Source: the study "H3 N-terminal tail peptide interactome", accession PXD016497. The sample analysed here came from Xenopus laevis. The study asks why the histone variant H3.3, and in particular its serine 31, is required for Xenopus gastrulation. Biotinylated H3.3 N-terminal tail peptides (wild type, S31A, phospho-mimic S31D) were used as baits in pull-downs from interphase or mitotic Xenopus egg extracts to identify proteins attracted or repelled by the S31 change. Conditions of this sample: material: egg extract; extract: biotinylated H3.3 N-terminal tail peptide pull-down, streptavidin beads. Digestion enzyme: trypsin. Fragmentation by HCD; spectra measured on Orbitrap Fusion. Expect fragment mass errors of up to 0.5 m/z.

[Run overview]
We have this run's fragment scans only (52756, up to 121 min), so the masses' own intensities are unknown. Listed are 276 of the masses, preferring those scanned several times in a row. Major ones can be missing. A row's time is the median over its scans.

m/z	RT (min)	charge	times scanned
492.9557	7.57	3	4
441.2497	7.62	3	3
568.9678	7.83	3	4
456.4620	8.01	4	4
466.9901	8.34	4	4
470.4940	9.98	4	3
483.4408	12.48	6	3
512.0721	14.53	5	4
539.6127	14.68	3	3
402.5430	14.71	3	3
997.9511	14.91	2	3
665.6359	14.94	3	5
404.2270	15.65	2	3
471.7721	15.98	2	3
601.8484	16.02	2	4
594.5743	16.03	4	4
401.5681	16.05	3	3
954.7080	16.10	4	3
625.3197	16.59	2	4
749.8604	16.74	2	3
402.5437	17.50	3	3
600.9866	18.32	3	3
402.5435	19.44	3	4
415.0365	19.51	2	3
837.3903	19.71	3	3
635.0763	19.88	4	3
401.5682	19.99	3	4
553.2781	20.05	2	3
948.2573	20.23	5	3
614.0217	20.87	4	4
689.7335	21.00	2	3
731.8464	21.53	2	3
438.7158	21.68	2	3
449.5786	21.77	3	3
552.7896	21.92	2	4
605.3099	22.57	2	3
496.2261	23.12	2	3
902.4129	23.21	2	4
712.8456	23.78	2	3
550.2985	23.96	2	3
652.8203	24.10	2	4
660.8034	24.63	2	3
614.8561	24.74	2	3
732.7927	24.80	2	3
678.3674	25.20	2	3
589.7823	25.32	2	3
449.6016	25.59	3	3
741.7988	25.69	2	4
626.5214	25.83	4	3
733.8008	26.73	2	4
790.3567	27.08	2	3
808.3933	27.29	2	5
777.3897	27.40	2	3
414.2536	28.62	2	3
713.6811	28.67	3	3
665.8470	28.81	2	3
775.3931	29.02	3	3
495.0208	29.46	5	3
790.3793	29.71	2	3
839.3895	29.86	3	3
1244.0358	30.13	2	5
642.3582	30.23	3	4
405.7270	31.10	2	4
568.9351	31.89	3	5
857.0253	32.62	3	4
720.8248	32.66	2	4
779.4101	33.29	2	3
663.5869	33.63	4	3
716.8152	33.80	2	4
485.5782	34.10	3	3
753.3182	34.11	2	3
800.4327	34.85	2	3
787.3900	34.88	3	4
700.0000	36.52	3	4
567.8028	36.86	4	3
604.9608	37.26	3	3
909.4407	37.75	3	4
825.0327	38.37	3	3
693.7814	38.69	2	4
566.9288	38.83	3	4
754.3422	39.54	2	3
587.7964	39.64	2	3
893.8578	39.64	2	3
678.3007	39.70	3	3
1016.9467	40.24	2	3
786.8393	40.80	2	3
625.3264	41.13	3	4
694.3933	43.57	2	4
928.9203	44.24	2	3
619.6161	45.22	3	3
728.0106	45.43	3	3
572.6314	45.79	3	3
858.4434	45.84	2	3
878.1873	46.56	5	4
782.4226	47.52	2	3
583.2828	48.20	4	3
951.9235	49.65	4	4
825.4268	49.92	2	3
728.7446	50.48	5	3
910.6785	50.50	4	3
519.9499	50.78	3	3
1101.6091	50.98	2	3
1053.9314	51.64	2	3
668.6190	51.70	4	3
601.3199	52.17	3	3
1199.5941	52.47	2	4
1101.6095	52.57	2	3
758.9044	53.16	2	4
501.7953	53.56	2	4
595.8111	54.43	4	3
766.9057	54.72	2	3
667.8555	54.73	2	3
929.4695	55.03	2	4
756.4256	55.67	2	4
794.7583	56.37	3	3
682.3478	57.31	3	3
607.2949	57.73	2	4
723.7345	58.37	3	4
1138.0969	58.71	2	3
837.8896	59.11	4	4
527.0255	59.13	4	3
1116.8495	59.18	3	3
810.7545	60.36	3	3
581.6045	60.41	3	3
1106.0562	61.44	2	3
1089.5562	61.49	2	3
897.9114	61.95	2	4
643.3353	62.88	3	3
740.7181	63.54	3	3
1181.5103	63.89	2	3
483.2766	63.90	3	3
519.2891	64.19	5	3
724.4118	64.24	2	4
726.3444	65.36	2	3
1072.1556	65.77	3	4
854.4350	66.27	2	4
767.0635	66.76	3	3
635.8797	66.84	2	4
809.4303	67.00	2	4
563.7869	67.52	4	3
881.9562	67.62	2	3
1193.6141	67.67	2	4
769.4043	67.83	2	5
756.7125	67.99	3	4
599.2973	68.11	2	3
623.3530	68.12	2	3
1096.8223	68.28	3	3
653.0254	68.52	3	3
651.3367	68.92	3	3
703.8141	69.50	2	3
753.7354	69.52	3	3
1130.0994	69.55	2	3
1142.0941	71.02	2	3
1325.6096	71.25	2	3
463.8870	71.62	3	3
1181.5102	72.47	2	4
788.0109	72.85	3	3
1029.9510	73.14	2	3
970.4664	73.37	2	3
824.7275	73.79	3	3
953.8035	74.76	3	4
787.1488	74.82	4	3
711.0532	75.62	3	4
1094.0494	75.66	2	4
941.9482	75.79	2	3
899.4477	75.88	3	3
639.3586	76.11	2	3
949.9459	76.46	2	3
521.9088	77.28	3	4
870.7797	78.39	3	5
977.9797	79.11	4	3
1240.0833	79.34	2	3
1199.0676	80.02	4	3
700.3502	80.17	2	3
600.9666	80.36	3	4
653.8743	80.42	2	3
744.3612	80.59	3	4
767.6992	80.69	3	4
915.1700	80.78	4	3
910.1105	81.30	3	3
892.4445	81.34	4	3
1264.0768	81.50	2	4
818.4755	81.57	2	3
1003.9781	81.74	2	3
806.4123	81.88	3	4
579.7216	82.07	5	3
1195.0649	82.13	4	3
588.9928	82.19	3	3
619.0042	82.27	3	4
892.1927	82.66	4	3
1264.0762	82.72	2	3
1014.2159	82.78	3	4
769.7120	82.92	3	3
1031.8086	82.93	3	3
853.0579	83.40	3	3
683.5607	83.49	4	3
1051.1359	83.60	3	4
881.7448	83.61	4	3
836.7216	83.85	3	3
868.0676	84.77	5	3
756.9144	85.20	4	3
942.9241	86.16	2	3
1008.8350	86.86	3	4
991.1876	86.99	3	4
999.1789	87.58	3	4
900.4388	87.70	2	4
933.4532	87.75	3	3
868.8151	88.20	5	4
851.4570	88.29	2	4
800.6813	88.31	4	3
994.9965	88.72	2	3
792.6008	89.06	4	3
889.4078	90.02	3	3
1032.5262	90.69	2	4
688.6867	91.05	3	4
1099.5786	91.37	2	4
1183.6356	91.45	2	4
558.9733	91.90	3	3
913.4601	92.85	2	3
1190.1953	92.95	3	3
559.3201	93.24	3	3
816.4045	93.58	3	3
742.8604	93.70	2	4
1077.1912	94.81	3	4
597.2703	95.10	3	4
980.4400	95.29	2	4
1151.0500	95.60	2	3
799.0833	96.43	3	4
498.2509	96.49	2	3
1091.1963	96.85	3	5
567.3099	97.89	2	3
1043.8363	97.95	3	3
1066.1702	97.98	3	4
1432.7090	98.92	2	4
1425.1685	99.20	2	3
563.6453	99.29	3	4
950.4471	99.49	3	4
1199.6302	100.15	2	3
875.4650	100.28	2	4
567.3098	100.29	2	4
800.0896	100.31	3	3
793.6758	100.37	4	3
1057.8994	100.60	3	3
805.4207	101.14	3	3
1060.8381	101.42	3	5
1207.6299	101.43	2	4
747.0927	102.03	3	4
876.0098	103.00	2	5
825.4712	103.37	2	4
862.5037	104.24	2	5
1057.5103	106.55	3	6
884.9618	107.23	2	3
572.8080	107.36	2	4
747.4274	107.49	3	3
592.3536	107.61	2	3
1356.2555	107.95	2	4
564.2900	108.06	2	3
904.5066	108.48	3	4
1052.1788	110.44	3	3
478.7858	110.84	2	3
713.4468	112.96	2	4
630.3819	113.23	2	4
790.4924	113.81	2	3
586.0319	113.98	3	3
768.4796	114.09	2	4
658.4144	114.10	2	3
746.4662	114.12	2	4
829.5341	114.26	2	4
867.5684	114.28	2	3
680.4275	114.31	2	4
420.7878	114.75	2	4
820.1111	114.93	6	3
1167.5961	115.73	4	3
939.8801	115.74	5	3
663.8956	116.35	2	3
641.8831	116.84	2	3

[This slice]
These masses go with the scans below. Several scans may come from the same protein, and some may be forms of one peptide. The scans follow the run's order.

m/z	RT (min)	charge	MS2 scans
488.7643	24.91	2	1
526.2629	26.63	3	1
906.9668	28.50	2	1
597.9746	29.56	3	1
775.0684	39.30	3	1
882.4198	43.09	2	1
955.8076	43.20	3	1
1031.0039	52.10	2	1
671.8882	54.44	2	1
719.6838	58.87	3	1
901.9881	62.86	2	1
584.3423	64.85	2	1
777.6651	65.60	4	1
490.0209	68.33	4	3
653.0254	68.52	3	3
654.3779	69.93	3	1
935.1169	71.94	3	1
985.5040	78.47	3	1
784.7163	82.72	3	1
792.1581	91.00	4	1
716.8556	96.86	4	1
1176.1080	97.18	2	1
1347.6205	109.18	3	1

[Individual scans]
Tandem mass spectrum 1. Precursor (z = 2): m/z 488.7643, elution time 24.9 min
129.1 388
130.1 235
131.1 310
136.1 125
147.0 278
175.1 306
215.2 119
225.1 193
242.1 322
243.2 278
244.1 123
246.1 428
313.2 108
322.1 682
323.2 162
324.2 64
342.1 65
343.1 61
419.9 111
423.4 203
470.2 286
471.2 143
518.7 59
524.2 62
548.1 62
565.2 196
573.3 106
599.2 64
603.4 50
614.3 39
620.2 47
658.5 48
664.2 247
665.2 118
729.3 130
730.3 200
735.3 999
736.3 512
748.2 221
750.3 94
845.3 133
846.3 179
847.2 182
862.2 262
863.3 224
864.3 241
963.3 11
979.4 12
Proposed sequence: IQAVQDFR
Certainty: almost certain
Alternatives: nothing close
From: Adenylyl cyclase-associated protein 1 (cap1.L, Q6DE60)
Peak assignments: 735.3 (y_6); 322.1 (y_2); 736.3 (y_6 isotope); 242.1 (b_2); 175.1 (y_1); 664.2 (y_5); 565.2 (y_4); 225.1 (b_2-NH3); 846.3 (y_7-NH3); 845.3 (y_7-H2O); 665.2 (y_5 isotope); 313.2 (b_3); 548.1 (y_4-NH3)

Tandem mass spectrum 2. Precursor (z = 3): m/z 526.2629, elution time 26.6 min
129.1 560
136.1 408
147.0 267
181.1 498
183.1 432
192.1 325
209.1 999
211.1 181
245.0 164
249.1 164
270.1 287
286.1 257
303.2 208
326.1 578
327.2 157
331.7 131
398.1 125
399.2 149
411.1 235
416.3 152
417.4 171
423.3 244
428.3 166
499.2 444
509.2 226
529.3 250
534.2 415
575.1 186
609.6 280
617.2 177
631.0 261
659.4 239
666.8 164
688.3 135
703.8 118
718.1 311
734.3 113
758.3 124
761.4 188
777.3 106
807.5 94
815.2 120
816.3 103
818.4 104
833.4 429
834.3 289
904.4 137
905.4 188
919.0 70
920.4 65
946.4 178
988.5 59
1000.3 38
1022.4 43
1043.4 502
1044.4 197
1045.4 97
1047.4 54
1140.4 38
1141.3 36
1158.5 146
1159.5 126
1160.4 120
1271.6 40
Proposed sequence: AHPLDPIDTGHFEK
Certainty: almost certain
Alternatives: nothing close
From: Glutamine--tRNA ligase (XELAEV_18025932mg, A0A974HMJ7)
Peak assignments: 209.1 (b_2); 129.1 (y_1-H2O); 1043.4 (y_9); 181.1 (a_2); 833.4 (y_7); 534.2 (b_5); 834.3 (y_7 isotope); 147.0 (y_1); 423.3 (y_3); 509.2 (b_10++); 1044.4 (y_9 isotope); 946.4 (y_8); 617.2 (y_5); 417.4 (y_7++); 1158.5 (y_10); 1159.5 (y_10 isotope); 1271.6 (y_11); 1140.4 (y_10-H2O)

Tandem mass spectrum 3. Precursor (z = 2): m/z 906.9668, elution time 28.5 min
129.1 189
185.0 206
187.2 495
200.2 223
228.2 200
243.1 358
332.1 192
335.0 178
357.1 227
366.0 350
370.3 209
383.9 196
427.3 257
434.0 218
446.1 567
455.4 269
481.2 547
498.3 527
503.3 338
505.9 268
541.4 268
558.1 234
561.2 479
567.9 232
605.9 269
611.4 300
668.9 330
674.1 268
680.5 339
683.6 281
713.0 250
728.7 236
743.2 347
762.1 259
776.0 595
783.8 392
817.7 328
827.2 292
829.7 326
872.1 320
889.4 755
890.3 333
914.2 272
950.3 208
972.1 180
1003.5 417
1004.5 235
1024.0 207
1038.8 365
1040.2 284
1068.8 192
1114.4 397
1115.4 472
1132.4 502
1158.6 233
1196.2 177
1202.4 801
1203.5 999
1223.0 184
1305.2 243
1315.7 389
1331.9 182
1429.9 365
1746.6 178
Proposed sequence: IAAQNLAQNTNIDNGQK
Certainty: almost certain
Alternatives: nothing close
From: Mediator of RNA polymerase II transcription subunit 29 (med29, Q66KX4)
Peak assignments: 1202.4 (y_11); 889.4 (y_8); 446.1 (y_4); 481.2 (b_5-NH3); 498.3 (b_5); 561.2 (y_5); 1003.5 (y_9); 1315.7 (y_12); 890.3 (y_8 isotope); 611.4 (b_6); 1004.5 (y_9 isotope); 185.0 (b_2); 228.2 (a_3); 332.1 (y_3); 129.1 (y_1-H2O)

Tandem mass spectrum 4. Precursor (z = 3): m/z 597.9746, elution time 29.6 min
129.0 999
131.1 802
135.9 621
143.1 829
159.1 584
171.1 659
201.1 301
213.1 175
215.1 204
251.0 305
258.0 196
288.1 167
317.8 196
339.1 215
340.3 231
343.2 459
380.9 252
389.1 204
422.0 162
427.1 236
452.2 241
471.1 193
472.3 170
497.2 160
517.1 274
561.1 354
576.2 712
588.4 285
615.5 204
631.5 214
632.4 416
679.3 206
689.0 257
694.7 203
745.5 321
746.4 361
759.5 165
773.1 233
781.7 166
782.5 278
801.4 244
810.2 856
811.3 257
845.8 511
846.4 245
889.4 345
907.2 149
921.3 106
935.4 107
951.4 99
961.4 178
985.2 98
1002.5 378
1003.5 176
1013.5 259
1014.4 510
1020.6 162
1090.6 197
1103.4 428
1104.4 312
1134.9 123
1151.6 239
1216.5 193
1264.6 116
Proposed sequence: SAAGDSSLTIEETNKLR
Certainty: almost certain
Alternatives: nothing close
From: MGC53679 protein (sart1.S, Q7ZYC1)
Peak assignments: 131.1 (a_2); 576.2 (b_7); 159.1 (b_2); 1014.4 (b_11-H2O); 1103.4 (y_9); 1002.5 (y_8); 889.4 (y_7); 1104.4 (y_9 isotope); 689.0 (b_14++); 380.9 (y_6++); 452.2 (b_10++); 471.1 (b_6-H2O); 1003.5 (y_8 isotope); 288.1 (y_2); 781.7 (y_14++)

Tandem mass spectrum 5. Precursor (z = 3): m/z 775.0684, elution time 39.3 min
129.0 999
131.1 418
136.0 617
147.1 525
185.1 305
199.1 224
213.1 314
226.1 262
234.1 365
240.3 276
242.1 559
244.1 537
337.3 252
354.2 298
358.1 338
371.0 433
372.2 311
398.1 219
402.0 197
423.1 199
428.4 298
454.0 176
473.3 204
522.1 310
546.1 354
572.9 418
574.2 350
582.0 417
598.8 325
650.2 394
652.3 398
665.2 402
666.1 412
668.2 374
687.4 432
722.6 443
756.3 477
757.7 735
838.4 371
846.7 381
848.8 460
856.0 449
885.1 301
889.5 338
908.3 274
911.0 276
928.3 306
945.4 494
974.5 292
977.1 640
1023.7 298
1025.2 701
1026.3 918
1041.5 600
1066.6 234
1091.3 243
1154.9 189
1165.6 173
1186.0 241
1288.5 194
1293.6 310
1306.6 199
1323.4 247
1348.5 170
Proposed sequence: LQELETNTAQHQAVVDGLTQK
Certainty: highly likely
Alternatives: nothing close
From: Protein phosphatase 1 regulatory subunit 21 (ppp1r21, Q6IR70)
Peak assignments: 129.0 (y_1-H2O); 1025.2 (b_19++); 977.1 (y_18++); 1041.5 (y_19++); 242.1 (b_2); 147.1 (y_1); 856.0 (y_16++); 371.0 (b_3); 546.1 (y_5); 889.5 (b_16++); 598.8 (y_11++); 354.2 (b_3-NH3); 974.5 (b_18++); 1323.4 (y_12); 1306.6 (y_12-NH3)

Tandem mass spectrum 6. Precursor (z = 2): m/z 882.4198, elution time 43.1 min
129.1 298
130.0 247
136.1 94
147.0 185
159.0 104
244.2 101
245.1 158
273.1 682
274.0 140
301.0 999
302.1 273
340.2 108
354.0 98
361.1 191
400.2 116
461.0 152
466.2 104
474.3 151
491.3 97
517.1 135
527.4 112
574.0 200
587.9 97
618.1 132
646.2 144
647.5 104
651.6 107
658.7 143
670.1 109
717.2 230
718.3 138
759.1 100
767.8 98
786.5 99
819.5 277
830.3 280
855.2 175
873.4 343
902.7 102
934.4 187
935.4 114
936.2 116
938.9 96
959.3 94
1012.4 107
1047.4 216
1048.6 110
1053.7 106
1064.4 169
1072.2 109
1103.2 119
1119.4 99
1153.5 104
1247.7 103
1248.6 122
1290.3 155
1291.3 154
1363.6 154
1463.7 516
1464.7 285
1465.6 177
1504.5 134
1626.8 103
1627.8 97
Proposed sequence: HYTDEAIETDDLTIK
Certainty: almost certain
Alternatives: nothing close
From: Proteasome subunit alpha type-7-A (psma7-a, Q9PVY6) (or a close relative)
Peak assignments: 301.0 (b_2); 273.1 (a_2); 1463.7 (y_13); 873.4 (precursor-H2O++); 129.1 (y_1-H2O); 1464.7 (y_13 isotope); 830.3 (b_7); 717.2 (b_6); 1047.4 (y_9); 361.1 (y_3); 934.4 (y_8); 147.0 (y_1); 474.3 (y_4); 646.2 (b_5); 718.3 (b_6 isotope); 517.1 (b_4); 1504.5 (b_13); 618.1 (a_5); 935.4 (y_8 isotope); 1048.6 (y_9 isotope); 1247.7 (y_11); 1626.8 (y_14); 1627.8 (y_14 isotope); 136.1 (Y immonium); 959.3 (b_8)

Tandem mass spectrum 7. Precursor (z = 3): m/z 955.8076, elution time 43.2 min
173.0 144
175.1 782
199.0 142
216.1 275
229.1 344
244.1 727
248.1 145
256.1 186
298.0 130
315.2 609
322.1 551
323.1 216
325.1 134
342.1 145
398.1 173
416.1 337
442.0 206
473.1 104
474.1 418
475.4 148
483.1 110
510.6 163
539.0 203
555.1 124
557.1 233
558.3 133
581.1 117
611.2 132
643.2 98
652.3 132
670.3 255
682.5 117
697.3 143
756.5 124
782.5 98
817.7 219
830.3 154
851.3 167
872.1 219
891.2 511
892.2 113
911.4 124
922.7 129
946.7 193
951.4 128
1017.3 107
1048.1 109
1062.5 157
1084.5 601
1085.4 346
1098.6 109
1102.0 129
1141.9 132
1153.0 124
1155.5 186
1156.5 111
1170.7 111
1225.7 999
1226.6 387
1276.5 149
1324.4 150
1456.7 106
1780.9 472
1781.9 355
Proposed sequence: NEATPASADDIPVETAQAPVNTAKPETK
Certainty: highly likely
Alternatives: nothing close
From: Zinc finger protein 638 isoform X1 (znf638.S, A0A8J1M0N6)
Peak assignments: 1225.7 (y_24++); 244.1 (b_2); 315.2 (b_3); 1084.5 (y_10); 891.2 (y_17++ or b_18++); 1780.9 (y_17); 474.1 (y_4); 1781.9 (y_17 isotope); 416.1 (b_4); 216.1 (a_2); 817.7 (y_24+++); 1155.5 (y_11); 398.1 (b_4-H2O); 851.3 (y_25+++); 1062.5 (y_20++); 1276.5 (y_25++); 248.1 (y_2); 1141.9 (y_22++); 298.0 (b_3-NH3); 756.5 (b_15++); 1156.5 (y_11 isotope); 643.2 (a_7)

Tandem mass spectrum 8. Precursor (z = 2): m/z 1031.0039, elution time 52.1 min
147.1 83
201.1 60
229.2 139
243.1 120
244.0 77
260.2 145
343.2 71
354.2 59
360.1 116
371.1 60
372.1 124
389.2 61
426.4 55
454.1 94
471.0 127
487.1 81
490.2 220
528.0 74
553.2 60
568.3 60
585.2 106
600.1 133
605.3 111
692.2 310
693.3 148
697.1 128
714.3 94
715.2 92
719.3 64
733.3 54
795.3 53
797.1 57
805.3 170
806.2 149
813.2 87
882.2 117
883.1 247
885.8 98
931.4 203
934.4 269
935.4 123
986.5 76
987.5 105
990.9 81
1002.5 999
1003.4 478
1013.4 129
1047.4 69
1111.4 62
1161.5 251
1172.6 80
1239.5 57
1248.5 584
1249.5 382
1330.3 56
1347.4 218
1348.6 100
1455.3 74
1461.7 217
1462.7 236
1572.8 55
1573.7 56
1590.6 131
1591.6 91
Proposed sequence: VENQENVSNLEISDTELK
Certainty: almost certain
Alternatives: nothing close
From: a variant or close relative of Adenylyl cyclase-associated protein 1 (cap1.L, Q6DE60)
Peak assignments: 1248.5 (y_11); 1249.5 (y_11 isotope); 692.2 (y_6); 934.4 (y_8); 1161.5 (y_10); 1462.7 (y_13 isotope); 490.2 (y_4); 1461.7 (y_13); 805.3 (y_7); 693.3 (y_6 isotope); 260.2 (y_2); 229.2 (b_2); 600.1 (b_5); 1590.6 (y_14); 697.1 (b_6-NH3); 471.0 (b_4); 372.1 (y_3-NH3); 935.4 (y_8 isotope); 243.1 (y_2-NH3); 882.2 (b_8-H2O); 605.3 (y_5); 714.3 (b_6); 454.1 (b_4-NH3); 1591.6 (y_14 isotope); 813.2 (b_7); 147.1 (y_1); 343.2 (b_3); 1047.4 (y_9); 389.2 (y_3); 371.1 (y_3-H2O); 201.1 (a_2); 1239.5 (b_11-NH3); 795.3 (b_7-H2O)

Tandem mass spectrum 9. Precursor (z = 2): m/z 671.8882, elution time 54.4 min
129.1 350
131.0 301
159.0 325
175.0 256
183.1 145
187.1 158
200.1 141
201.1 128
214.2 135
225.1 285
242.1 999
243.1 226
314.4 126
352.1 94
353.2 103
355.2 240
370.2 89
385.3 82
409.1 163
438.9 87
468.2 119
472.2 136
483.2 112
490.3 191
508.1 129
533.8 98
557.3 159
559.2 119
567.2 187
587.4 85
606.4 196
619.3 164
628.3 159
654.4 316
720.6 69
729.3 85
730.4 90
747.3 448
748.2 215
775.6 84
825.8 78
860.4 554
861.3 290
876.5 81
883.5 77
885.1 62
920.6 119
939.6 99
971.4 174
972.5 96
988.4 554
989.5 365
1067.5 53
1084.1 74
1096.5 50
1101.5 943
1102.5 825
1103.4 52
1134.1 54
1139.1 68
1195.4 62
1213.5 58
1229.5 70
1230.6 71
Proposed sequence: IQLQIQETLTR
Certainty: almost certain
Alternatives: nothing close
From: Nuclear pore complex protein Nup155 (nup155.L, Q7ZWL0)
Peak assignments: 242.1 (b_2); 1101.5 (y_9); 1102.5 (y_9 isotope); 988.4 (y_8); 860.4 (y_7); 747.3 (y_6); 989.5 (y_8 isotope); 861.3 (y_7 isotope); 225.1 (b_2-NH3); 175.0 (y_1); 355.2 (b_3); 748.2 (y_6 isotope); 606.4 (y_10-H2O++); 490.3 (y_4); 971.4 (y_8-NH3); 619.3 (y_5); 472.2 (y_4-H2O); 214.2 (a_2); 483.2 (b_4); 972.5 (y_8-NH3 isotope); 729.3 (y_6-H2O); 1229.5 (y_10); 1067.5 (b_9)

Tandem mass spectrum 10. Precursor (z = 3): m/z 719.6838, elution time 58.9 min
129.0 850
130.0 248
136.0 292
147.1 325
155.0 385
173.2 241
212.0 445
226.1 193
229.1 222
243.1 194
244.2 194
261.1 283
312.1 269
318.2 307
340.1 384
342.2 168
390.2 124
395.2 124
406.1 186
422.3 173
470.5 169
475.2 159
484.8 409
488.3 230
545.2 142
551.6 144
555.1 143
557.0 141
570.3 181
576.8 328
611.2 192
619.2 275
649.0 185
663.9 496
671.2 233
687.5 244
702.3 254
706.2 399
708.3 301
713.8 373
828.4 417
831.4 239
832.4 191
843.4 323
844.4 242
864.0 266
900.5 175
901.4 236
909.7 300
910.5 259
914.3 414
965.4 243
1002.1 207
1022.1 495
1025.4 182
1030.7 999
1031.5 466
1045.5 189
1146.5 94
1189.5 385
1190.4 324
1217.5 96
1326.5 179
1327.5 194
Proposed sequence: no reliable match

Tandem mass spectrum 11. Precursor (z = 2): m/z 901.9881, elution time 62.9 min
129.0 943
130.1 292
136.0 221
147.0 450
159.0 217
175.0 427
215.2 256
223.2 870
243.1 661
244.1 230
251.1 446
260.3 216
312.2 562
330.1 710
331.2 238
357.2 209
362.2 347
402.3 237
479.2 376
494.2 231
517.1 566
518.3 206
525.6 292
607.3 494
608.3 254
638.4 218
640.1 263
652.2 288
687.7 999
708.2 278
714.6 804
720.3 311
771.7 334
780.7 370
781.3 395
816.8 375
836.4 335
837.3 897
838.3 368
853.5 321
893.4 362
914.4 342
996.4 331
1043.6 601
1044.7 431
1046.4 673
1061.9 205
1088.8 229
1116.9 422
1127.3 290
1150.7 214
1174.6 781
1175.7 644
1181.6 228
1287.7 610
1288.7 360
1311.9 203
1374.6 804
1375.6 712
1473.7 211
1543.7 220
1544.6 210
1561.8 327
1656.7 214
Proposed sequence: LESVSLMEQLRGEALK
Certainty: almost certain
Alternatives: nothing close
From: Glutamine--tRNA ligase (XELAEV_18025932mg, A0A974HMJ7)
Peak assignments: 687.7 (y_12++); 129.0 (y_1-H2O); 1374.6 (y_12); 1174.6 (y_10); 1375.6 (y_12 isotope); 330.1 (b_3); 243.1 (b_2); 1175.7 (y_10 isotope); 1287.7 (y_11); 1043.6 (y_9); 517.1 (y_5); 312.2 (b_3-H2O); 147.0 (y_1); 1044.7 (y_9 isotope); 781.3 (y_14++); 893.4 (precursor-H2O++); 1288.7 (y_11 isotope); 914.4 (y_8); 215.2 (a_2); 331.2 (y_3); 1543.7 (b_14); 260.3 (y_2); 1656.7 (b_15); 1473.7 (y_13); 1544.6 (b_14 isotope); 518.3 (y_5 isotope)

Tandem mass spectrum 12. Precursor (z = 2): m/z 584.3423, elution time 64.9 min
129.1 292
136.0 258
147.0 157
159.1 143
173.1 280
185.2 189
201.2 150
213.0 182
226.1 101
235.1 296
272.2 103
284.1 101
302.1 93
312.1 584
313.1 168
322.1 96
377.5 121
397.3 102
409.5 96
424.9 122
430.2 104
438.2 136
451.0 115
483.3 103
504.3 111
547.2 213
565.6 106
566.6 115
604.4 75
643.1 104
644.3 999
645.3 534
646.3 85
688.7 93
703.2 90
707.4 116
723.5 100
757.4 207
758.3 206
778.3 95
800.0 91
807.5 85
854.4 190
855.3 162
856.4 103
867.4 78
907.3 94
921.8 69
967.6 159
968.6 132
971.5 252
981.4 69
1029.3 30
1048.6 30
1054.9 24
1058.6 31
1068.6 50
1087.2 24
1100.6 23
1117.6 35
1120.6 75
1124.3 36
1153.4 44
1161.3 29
Proposed sequence: VPDVIPPGFVK
Certainty: almost certain
Alternatives: nothing close
From: Zinc finger protein 638 isoform X1 (znf638.S, A0A8J1M0N6)
Peak assignments: 644.3 (y_6); 312.1 (b_3); 645.3 (y_6 isotope); 129.1 (y_1-H2O); 971.5 (y_9); 547.2 (y_5); 757.4 (y_7 or b_8-H2O); 147.0 (y_1); 856.4 (y_8); 284.1 (a_3); 1068.6 (y_10)

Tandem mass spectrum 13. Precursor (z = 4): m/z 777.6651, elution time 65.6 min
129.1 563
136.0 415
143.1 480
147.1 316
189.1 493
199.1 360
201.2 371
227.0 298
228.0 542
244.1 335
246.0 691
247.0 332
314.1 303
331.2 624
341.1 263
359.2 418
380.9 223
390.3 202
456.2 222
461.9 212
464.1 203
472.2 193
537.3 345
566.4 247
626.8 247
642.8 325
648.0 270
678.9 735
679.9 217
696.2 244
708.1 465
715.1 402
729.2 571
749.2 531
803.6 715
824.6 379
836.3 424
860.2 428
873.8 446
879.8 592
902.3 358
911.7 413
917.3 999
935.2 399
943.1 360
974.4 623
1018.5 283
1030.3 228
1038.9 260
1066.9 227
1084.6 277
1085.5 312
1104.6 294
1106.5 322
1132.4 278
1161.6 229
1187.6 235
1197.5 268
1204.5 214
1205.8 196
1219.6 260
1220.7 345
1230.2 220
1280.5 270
Proposed sequence: STGLILDSGSTHTTAIPVHDGYVLQQGIVK
Certainty: highly likely
Alternatives: nothing close
From: Actin-like protein 6A (actl6a.S, Q7ZYI5)
Peak assignments: 917.3 (y_26+++ or b_27+++); 678.9 (y_12++); 803.6 (y_23+++); 246.0 (b_3); 879.8 (y_25+++); 129.1 (y_1-H2O); 228.0 (b_3-H2O or y_2-H2O); 189.1 (b_2); 359.2 (y_3); 136.0 (Y immonium); 147.1 (y_1); 1104.6 (y_10); 1132.4 (y_21++); 341.1 (b_4-H2O or y_3-H2O); 1219.6 (y_11); 1038.9 (y_19++); 1204.5 (y_23++); 472.2 (b_5)

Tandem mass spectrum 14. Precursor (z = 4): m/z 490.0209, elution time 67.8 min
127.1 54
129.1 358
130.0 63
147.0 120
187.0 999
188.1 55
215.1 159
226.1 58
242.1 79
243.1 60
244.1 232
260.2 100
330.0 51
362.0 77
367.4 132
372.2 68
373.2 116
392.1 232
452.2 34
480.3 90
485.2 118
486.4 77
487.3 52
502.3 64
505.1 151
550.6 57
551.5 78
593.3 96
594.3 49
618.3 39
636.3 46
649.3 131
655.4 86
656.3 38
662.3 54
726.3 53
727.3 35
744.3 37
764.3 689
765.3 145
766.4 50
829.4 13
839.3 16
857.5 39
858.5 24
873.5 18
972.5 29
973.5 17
Proposed sequence: LPFNGITNQDLIEEIIK
Certainty: almost certain
Alternatives: nothing close
From: Protein kinase domain-containing protein (XELAEV_18043871mg, A0A974H3A0)
Peak assignments: 187.0 (y_3++); 129.1 (y_1-H2O); 649.3 (y_11-H2O++); 147.0 (y_1); 485.2 (y_4-NH3); 373.2 (y_3); 260.2 (y_2); 242.1 (y_2-H2O); 502.3 (y_4); 330.0 (a_3); 744.3 (y_6); 972.5 (y_8); 973.5 (y_8 isotope)

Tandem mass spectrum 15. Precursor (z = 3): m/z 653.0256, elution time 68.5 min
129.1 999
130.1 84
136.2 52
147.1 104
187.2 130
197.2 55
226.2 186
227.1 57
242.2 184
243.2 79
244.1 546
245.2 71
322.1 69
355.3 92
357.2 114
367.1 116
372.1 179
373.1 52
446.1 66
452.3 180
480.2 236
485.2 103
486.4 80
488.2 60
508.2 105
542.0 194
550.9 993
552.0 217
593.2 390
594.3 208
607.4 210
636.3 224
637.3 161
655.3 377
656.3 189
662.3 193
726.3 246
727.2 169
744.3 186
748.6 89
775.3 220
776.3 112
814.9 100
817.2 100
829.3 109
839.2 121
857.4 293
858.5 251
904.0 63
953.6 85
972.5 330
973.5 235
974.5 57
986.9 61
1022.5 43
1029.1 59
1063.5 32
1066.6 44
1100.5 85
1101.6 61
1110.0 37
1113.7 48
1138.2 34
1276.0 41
The same neutral mass as scan 14, at another charge. Shared peaks include scan 14's y_1, y_3++, y_6 and y_8.
Proposed sequence: LPFNGITNQDLIEEIIK
Certainty: almost certain
Alternatives: nothing close
From: Protein kinase domain-containing protein (XELAEV_18043871mg, A0A974H3A0)
Peak assignments: 129.1 (y_1-H2O); 550.9 (y_9++ or b_10++); 655.3 (b_12-H2O++ or b_12-NH3++); 972.5 (y_8); 857.4 (y_7 or b_8); 726.3 (b_7-NH3 or y_6-H2O); 973.5 (y_8 isotope); 607.4 (b_11++); 744.3 (y_6); 242.2 (y_2-H2O); 187.2 (y_3++); 147.1 (y_1); 485.2 (y_4-NH3); 355.3 (y_3-H2O); 1100.5 (y_9 or b_10)

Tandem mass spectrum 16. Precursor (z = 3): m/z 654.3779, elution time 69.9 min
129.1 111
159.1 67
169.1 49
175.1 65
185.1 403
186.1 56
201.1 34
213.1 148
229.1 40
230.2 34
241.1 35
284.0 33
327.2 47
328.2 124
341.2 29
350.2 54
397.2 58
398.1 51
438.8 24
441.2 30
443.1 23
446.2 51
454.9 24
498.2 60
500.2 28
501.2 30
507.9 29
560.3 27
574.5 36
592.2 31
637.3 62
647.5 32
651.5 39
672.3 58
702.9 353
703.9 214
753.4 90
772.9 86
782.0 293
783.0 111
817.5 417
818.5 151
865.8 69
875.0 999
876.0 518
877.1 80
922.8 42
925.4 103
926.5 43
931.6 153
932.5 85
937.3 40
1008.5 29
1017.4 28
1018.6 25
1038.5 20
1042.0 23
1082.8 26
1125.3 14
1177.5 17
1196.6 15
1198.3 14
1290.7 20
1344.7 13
Proposed sequence: VLDAGTPIRIPVGPETLGR
Certainty: almost certain
Alternatives: nothing close
From: ATP synthase subunit beta (atp5f1b.S, Q7ZWR6)
Peak assignments: 875.0 (y_17++); 817.5 (y_16++); 185.1 (a_2); 702.9 (y_13++); 782.0 (y_15++); 931.6 (y_18++); 213.1 (b_2); 925.4 (y_9); 753.4 (y_14++); 772.9 (y_15-H2O++); 175.1 (y_1); 672.3 (y_6); 446.2 (y_4); 926.5 (y_9 isotope); 1038.5 (y_10); 1290.7 (y_12-NH3)

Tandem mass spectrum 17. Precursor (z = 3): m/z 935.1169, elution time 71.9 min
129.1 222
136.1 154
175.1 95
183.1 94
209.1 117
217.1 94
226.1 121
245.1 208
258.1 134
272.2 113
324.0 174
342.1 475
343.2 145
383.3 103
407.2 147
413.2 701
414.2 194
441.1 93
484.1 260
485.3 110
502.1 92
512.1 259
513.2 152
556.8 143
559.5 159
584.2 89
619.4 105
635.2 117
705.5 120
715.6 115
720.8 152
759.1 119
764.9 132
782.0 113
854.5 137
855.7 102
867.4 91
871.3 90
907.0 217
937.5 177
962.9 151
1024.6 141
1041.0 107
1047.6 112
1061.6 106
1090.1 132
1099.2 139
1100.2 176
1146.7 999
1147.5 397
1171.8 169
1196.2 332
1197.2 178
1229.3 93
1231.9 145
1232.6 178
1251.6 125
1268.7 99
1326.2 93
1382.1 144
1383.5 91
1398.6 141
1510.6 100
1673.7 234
Proposed sequence: GFHAVPFSSTVYIEQSDFREVMEK
Certainty: highly likely
Alternatives: nothing close
From: a variant or close relative of Glutamine--tRNA ligase (XELAEV_18025932mg, A0A974HMJ7)
Peak assignments: 1146.7 (y_19++); 413.2 (b_4); 342.1 (b_3); 1196.2 (y_20++); 484.1 (a_5); 512.1 (b_5); 1673.7 (y_13); 129.1 (y_1-H2O); 414.2 (b_4 isotope); 937.5 (y_15++); 324.0 (b_3-H2O); 136.1 (Y immonium); 407.2 (y_3); 1231.9 (y_21++); 1024.6 (y_17++); 258.1 (y_2-H2O); 764.9 (y_19+++); 1251.6 (y_10-NH3); 635.2 (y_5); 1510.6 (y_12)

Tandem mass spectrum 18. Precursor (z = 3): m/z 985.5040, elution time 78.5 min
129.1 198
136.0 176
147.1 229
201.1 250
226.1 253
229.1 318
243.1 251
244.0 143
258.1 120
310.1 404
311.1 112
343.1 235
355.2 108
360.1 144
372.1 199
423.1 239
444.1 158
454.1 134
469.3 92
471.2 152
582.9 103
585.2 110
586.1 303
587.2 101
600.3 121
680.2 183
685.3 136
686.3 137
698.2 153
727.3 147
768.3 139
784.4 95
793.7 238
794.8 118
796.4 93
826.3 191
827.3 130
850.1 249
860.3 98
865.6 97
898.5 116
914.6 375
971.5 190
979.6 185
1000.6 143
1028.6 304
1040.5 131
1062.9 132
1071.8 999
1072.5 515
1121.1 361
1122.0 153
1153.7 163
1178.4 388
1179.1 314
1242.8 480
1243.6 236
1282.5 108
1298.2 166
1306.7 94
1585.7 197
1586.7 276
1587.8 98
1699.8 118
Relative to scan 8, this peptide measures about 893.50 Da heavier. Recurring here: scan 8's b_2, b_3, b_4, b_5 and y_1. Shifted by that mass: scan 8's y_2 to 1153.7 (y_9 here), y_3 to 1282.5 (y_10 here), y_6 to 1585.7 (y_13 here).
Proposed sequence: VENQENVSNLEISDTELKQVVYIYK
Certainty: almost certain
Alternatives: nothing close
From: a variant or close relative of Adenylyl cyclase-associated protein 1 (cap1.L, Q6DE60)
Peak assignments: 1071.8 (y_18++); 1242.8 (y_21++); 310.1 (y_2); 1178.4 (y_20++); 914.6 (y_15++); 1121.1 (y_19++); 229.1 (b_2); 586.1 (y_4); 201.1 (a_2); 850.1 (y_14++); 423.1 (y_3); 793.7 (y_13++); 343.1 (b_3); 147.1 (y_1); 129.1 (y_1-H2O); 1585.7 (y_13); 979.6 (precursor-H2O+++); 136.0 (Y immonium); 1153.7 (y_9); 471.2 (b_4); 685.3 (y_5); 454.1 (b_4-NH3); 1040.5 (y_8); 600.3 (b_5); 1282.5 (y_10); 587.2 (y_4 isotope); 784.4 (y_6); 1306.7 (y_22++); 796.4 (b_7-NH3)

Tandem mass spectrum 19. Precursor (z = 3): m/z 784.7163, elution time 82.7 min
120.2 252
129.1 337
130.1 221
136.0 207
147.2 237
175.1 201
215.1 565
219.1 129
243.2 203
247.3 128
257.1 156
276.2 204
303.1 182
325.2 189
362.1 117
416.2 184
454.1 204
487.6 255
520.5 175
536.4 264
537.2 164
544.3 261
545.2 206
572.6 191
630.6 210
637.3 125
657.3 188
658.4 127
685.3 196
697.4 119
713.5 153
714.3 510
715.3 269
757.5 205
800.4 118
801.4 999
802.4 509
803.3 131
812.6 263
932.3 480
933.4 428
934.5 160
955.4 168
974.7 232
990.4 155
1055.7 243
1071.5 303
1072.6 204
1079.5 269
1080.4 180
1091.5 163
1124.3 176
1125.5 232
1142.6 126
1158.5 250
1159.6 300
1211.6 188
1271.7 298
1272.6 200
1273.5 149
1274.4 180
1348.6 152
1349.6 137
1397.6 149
Proposed sequence: EIGGDVEKQADMFMSGIQLQR
Certainty: almost certain
Alternatives: nothing close
From: a variant or close relative of Adenylyl cyclase-associated protein 1 (cap1.L, Q6DE60)
Peak assignments: 801.4 (y_7); 215.1 (a_2); 714.3 (y_6); 802.4 (y_7 isotope); 932.3 (y_8); 715.3 (y_6 isotope); 1079.5 (y_9); 544.3 (y_4); 1055.7 (y_19++); 454.1 (b_5-H2O); 243.2 (b_2); 175.1 (y_1); 685.3 (y_18+++); 657.3 (y_5); 416.2 (y_3); 303.1 (y_2); 1080.4 (y_9 isotope); 1142.6 (b_11); 637.3 (b_12++); 697.4 (y_6-NH3); 800.4 (a_8)

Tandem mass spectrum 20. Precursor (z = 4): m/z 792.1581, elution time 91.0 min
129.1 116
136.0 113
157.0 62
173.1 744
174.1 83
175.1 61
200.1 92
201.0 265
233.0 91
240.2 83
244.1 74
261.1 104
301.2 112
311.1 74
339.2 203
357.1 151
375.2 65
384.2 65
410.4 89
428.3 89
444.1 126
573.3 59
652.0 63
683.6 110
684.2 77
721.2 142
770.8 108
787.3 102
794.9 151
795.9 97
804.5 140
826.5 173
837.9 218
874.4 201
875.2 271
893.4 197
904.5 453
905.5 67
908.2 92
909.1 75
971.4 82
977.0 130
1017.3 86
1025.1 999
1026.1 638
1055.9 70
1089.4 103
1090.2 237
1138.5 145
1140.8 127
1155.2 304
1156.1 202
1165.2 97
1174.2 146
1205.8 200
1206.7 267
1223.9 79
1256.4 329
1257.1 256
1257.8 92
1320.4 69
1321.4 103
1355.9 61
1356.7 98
Proposed sequence: VGVTVAQTTMEPH[Oxidation]LLEACVRDVLNETAPR
Certainty: less likely
Alternatives: VGVTVAQTTMEP[Oxidation]HLLEACVRDVLNETAPR (less likely); VGVTVAQTTM[Oxidation]EPHLLEACVRDVLNETAPR (less likely)
From: a variant or close relative of Glutamine--tRNA ligase (XELAEV_18025932mg, A0A974HMJ7), if the peptide is right
Peak assignments, taking the likeliest candidate: 1025.1 (y_18++); 904.5 (y_24+++); 1256.4 (y_22++); 1155.2 (y_20++); 837.9 (y_22+++); 339.2 (b_4-H2O); 1205.8 (y_21++); 357.1 (b_4); 444.1 (y_4); 129.1 (a_2); 770.8 (y_20+++); 787.3 (y_14++); 428.3 (a_5); 1320.4 (y_23++); 157.0 (b_2); 1355.9 (y_24++); 573.3 (y_5)

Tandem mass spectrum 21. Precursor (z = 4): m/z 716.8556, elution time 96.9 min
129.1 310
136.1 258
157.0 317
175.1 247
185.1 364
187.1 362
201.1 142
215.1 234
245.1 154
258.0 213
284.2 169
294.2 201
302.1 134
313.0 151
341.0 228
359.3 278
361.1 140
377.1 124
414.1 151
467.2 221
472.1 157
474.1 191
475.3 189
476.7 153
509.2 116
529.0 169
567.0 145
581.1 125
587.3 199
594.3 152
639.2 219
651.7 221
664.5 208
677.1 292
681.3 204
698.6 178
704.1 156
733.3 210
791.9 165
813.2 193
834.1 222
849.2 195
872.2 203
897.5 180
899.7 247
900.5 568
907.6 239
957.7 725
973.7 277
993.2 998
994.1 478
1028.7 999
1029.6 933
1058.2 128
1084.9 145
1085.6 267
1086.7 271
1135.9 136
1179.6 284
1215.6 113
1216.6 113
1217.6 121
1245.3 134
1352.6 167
Proposed sequence: SSTTMSTLAADGEFLHELEEKLEVAR
Certainty: almost certain
Alternatives: nothing close
From: Nuclear pore complex protein Nup155 (nup155.L, Q7ZWL0)
Peak assignments: 1028.7 (y_18++); 993.2 (y_17++); 957.7 (y_16++); 157.0 (b_2-H2O or y_1-H2O); 677.1 (y_11++); 1179.6 (y_21++); 359.3 (b_4-H2O); 973.7 (y_8); 1086.7 (y_9); 1085.6 (y_19++); 175.1 (y_1 or b_2); 294.2 (y_5++); 587.3 (y_5); 474.1 (y_4); 897.5 (y_24+++ or b_25+++); 1352.6 (y_11); 1135.9 (y_20++); 377.1 (b_4); 1215.6 (y_10)

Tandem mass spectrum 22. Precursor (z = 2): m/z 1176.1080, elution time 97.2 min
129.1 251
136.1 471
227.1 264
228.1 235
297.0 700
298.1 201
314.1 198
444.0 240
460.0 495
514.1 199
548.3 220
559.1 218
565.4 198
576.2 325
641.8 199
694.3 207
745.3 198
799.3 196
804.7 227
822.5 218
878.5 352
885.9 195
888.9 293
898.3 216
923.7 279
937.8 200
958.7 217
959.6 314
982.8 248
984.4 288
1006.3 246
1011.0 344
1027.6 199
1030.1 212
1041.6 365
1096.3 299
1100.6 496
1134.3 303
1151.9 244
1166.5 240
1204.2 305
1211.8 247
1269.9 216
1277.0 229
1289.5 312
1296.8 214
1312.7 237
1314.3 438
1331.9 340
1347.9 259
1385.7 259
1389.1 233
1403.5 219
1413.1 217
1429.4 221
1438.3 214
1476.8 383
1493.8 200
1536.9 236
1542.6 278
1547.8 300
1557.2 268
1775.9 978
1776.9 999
Proposed sequence: QGQYVPMAIEEQVTVIYAGVR
Certainty: highly likely
Alternatives: nothing close
From: ATP synthase F(1) complex subunit alpha, mitochondrial (atp5f1a, P08428)
Peak assignments: 1776.9 (y_16 isotope); 1775.9 (y_16); 297.0 (b_3-NH3); 136.1 (Y immonium); 1476.8 (y_13); 878.5 (y_8); 576.2 (b_5); 959.6 (y_9-H2O); 1547.8 (y_14); 888.9 (y_16++); 548.3 (a_5 or y_5-NH3); 559.1 (b_5-NH3); 314.1 (b_3); 565.4 (y_5)

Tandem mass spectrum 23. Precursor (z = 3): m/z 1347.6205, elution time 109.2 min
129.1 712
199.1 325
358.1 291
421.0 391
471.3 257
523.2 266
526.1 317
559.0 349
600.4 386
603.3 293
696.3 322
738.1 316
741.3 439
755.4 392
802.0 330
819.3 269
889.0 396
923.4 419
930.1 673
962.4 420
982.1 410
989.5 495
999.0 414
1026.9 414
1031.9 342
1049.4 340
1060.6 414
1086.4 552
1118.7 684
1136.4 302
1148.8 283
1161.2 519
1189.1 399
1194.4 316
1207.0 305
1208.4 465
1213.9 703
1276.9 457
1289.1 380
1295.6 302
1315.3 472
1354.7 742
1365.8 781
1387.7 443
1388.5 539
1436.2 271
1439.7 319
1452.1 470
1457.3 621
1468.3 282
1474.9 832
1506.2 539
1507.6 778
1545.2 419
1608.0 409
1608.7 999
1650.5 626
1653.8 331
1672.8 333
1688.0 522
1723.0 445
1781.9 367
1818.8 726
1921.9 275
Proposed sequence: unassigned

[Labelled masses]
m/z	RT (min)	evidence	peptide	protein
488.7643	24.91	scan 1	IQAVQDFR	cap1.L
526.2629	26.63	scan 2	AHPLDPIDTGHFEK	Glutamine--tRNA ligase (A0A974HMJ7)
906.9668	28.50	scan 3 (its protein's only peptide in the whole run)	IAAQNLAQNTNIDNGQK	med29 (rests on one peptide)
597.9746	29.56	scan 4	SAAGDSSLTIEETNKLR	sart1.S
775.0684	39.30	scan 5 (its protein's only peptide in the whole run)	LQELETNTAQHQAVVDGLTQK	ppp1r21 (rests on one peptide)
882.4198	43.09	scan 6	HYTDEAIETDDLTIK	psma7-a (or a close relative)
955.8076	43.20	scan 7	NEATPASADDIPVETAQAPVNTAKPETK	znf638.S
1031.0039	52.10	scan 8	VENQENVSNLEISDTELK	a variant or close relative of cap1.L
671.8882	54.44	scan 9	IQLQIQETLTR	nup155.L
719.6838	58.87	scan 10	unknown	-
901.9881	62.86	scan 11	LESVSLMEQLRGEALK	Glutamine--tRNA ligase (A0A974HMJ7)
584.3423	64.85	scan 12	VPDVIPPGFVK	znf638.S
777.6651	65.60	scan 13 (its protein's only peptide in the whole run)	STGLILDSGSTHTTAIPVHDGYVLQQGIVK	actl6a.S (rests on one peptide)
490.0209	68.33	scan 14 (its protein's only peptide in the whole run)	LPFNGITNQDLIEEIIK	Protein kinase domain-containing protein (A0A974H3A0) (rests on one peptide)
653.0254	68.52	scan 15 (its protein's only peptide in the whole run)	LPFNGITNQDLIEEIIK	Protein kinase domain-containing protein (A0A974H3A0) (rests on one peptide)
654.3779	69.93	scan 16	VLDAGTPIRIPVGPETLGR	atp5f1b.S
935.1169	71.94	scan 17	GFHAVPFSSTVYIEQSDFREVMEK	a variant or close relative of Glutamine--tRNA ligase (A0A974HMJ7)
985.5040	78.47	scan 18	VENQENVSNLEISDTELKQVVYIYK	a variant or close relative of cap1.L
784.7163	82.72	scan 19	EIGGDVEKQADMFMSGIQLQR	a variant or close relative of cap1.L
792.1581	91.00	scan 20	VGVTVAQTTMEPH[Oxidation]LLEACVRDVLNETAPR (only a guess)	a variant or close relative of Glutamine--tRNA ligase (A0A974HMJ7), if the peptide is right
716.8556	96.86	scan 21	SSTTMSTLAADGEFLHELEEKLEVAR	nup155.L
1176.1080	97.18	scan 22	QGQYVPMAIEEQVTVIYAGVR	atp5f1a
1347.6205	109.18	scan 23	unknown	-

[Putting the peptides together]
- Scans 1, 8, 18 and 19: 4 peptides of Adenylyl cyclase-associated protein 1 (cap1.L, Q6DE60) or of its close relatives.
- Scans 2, 11 and 17: 3 peptides of Glutamine--tRNA ligase (XELAEV_18025932mg, A0A974HMJ7) or of its close relatives. Scan 20 may belong here too.
- Scans 7 and 12: 2 peptides of Zinc finger protein 638 isoform X1 (znf638.S, A0A8J1M0N6). These scans cover residues 955-982 and 1008-1018 of its 2444 residues.
- Scans 9 and 21: 2 peptides of Nuclear pore complex protein Nup155 (nup155.L, Q7ZWL0). These scans cover residues 1124-1160 of its 1388 residues.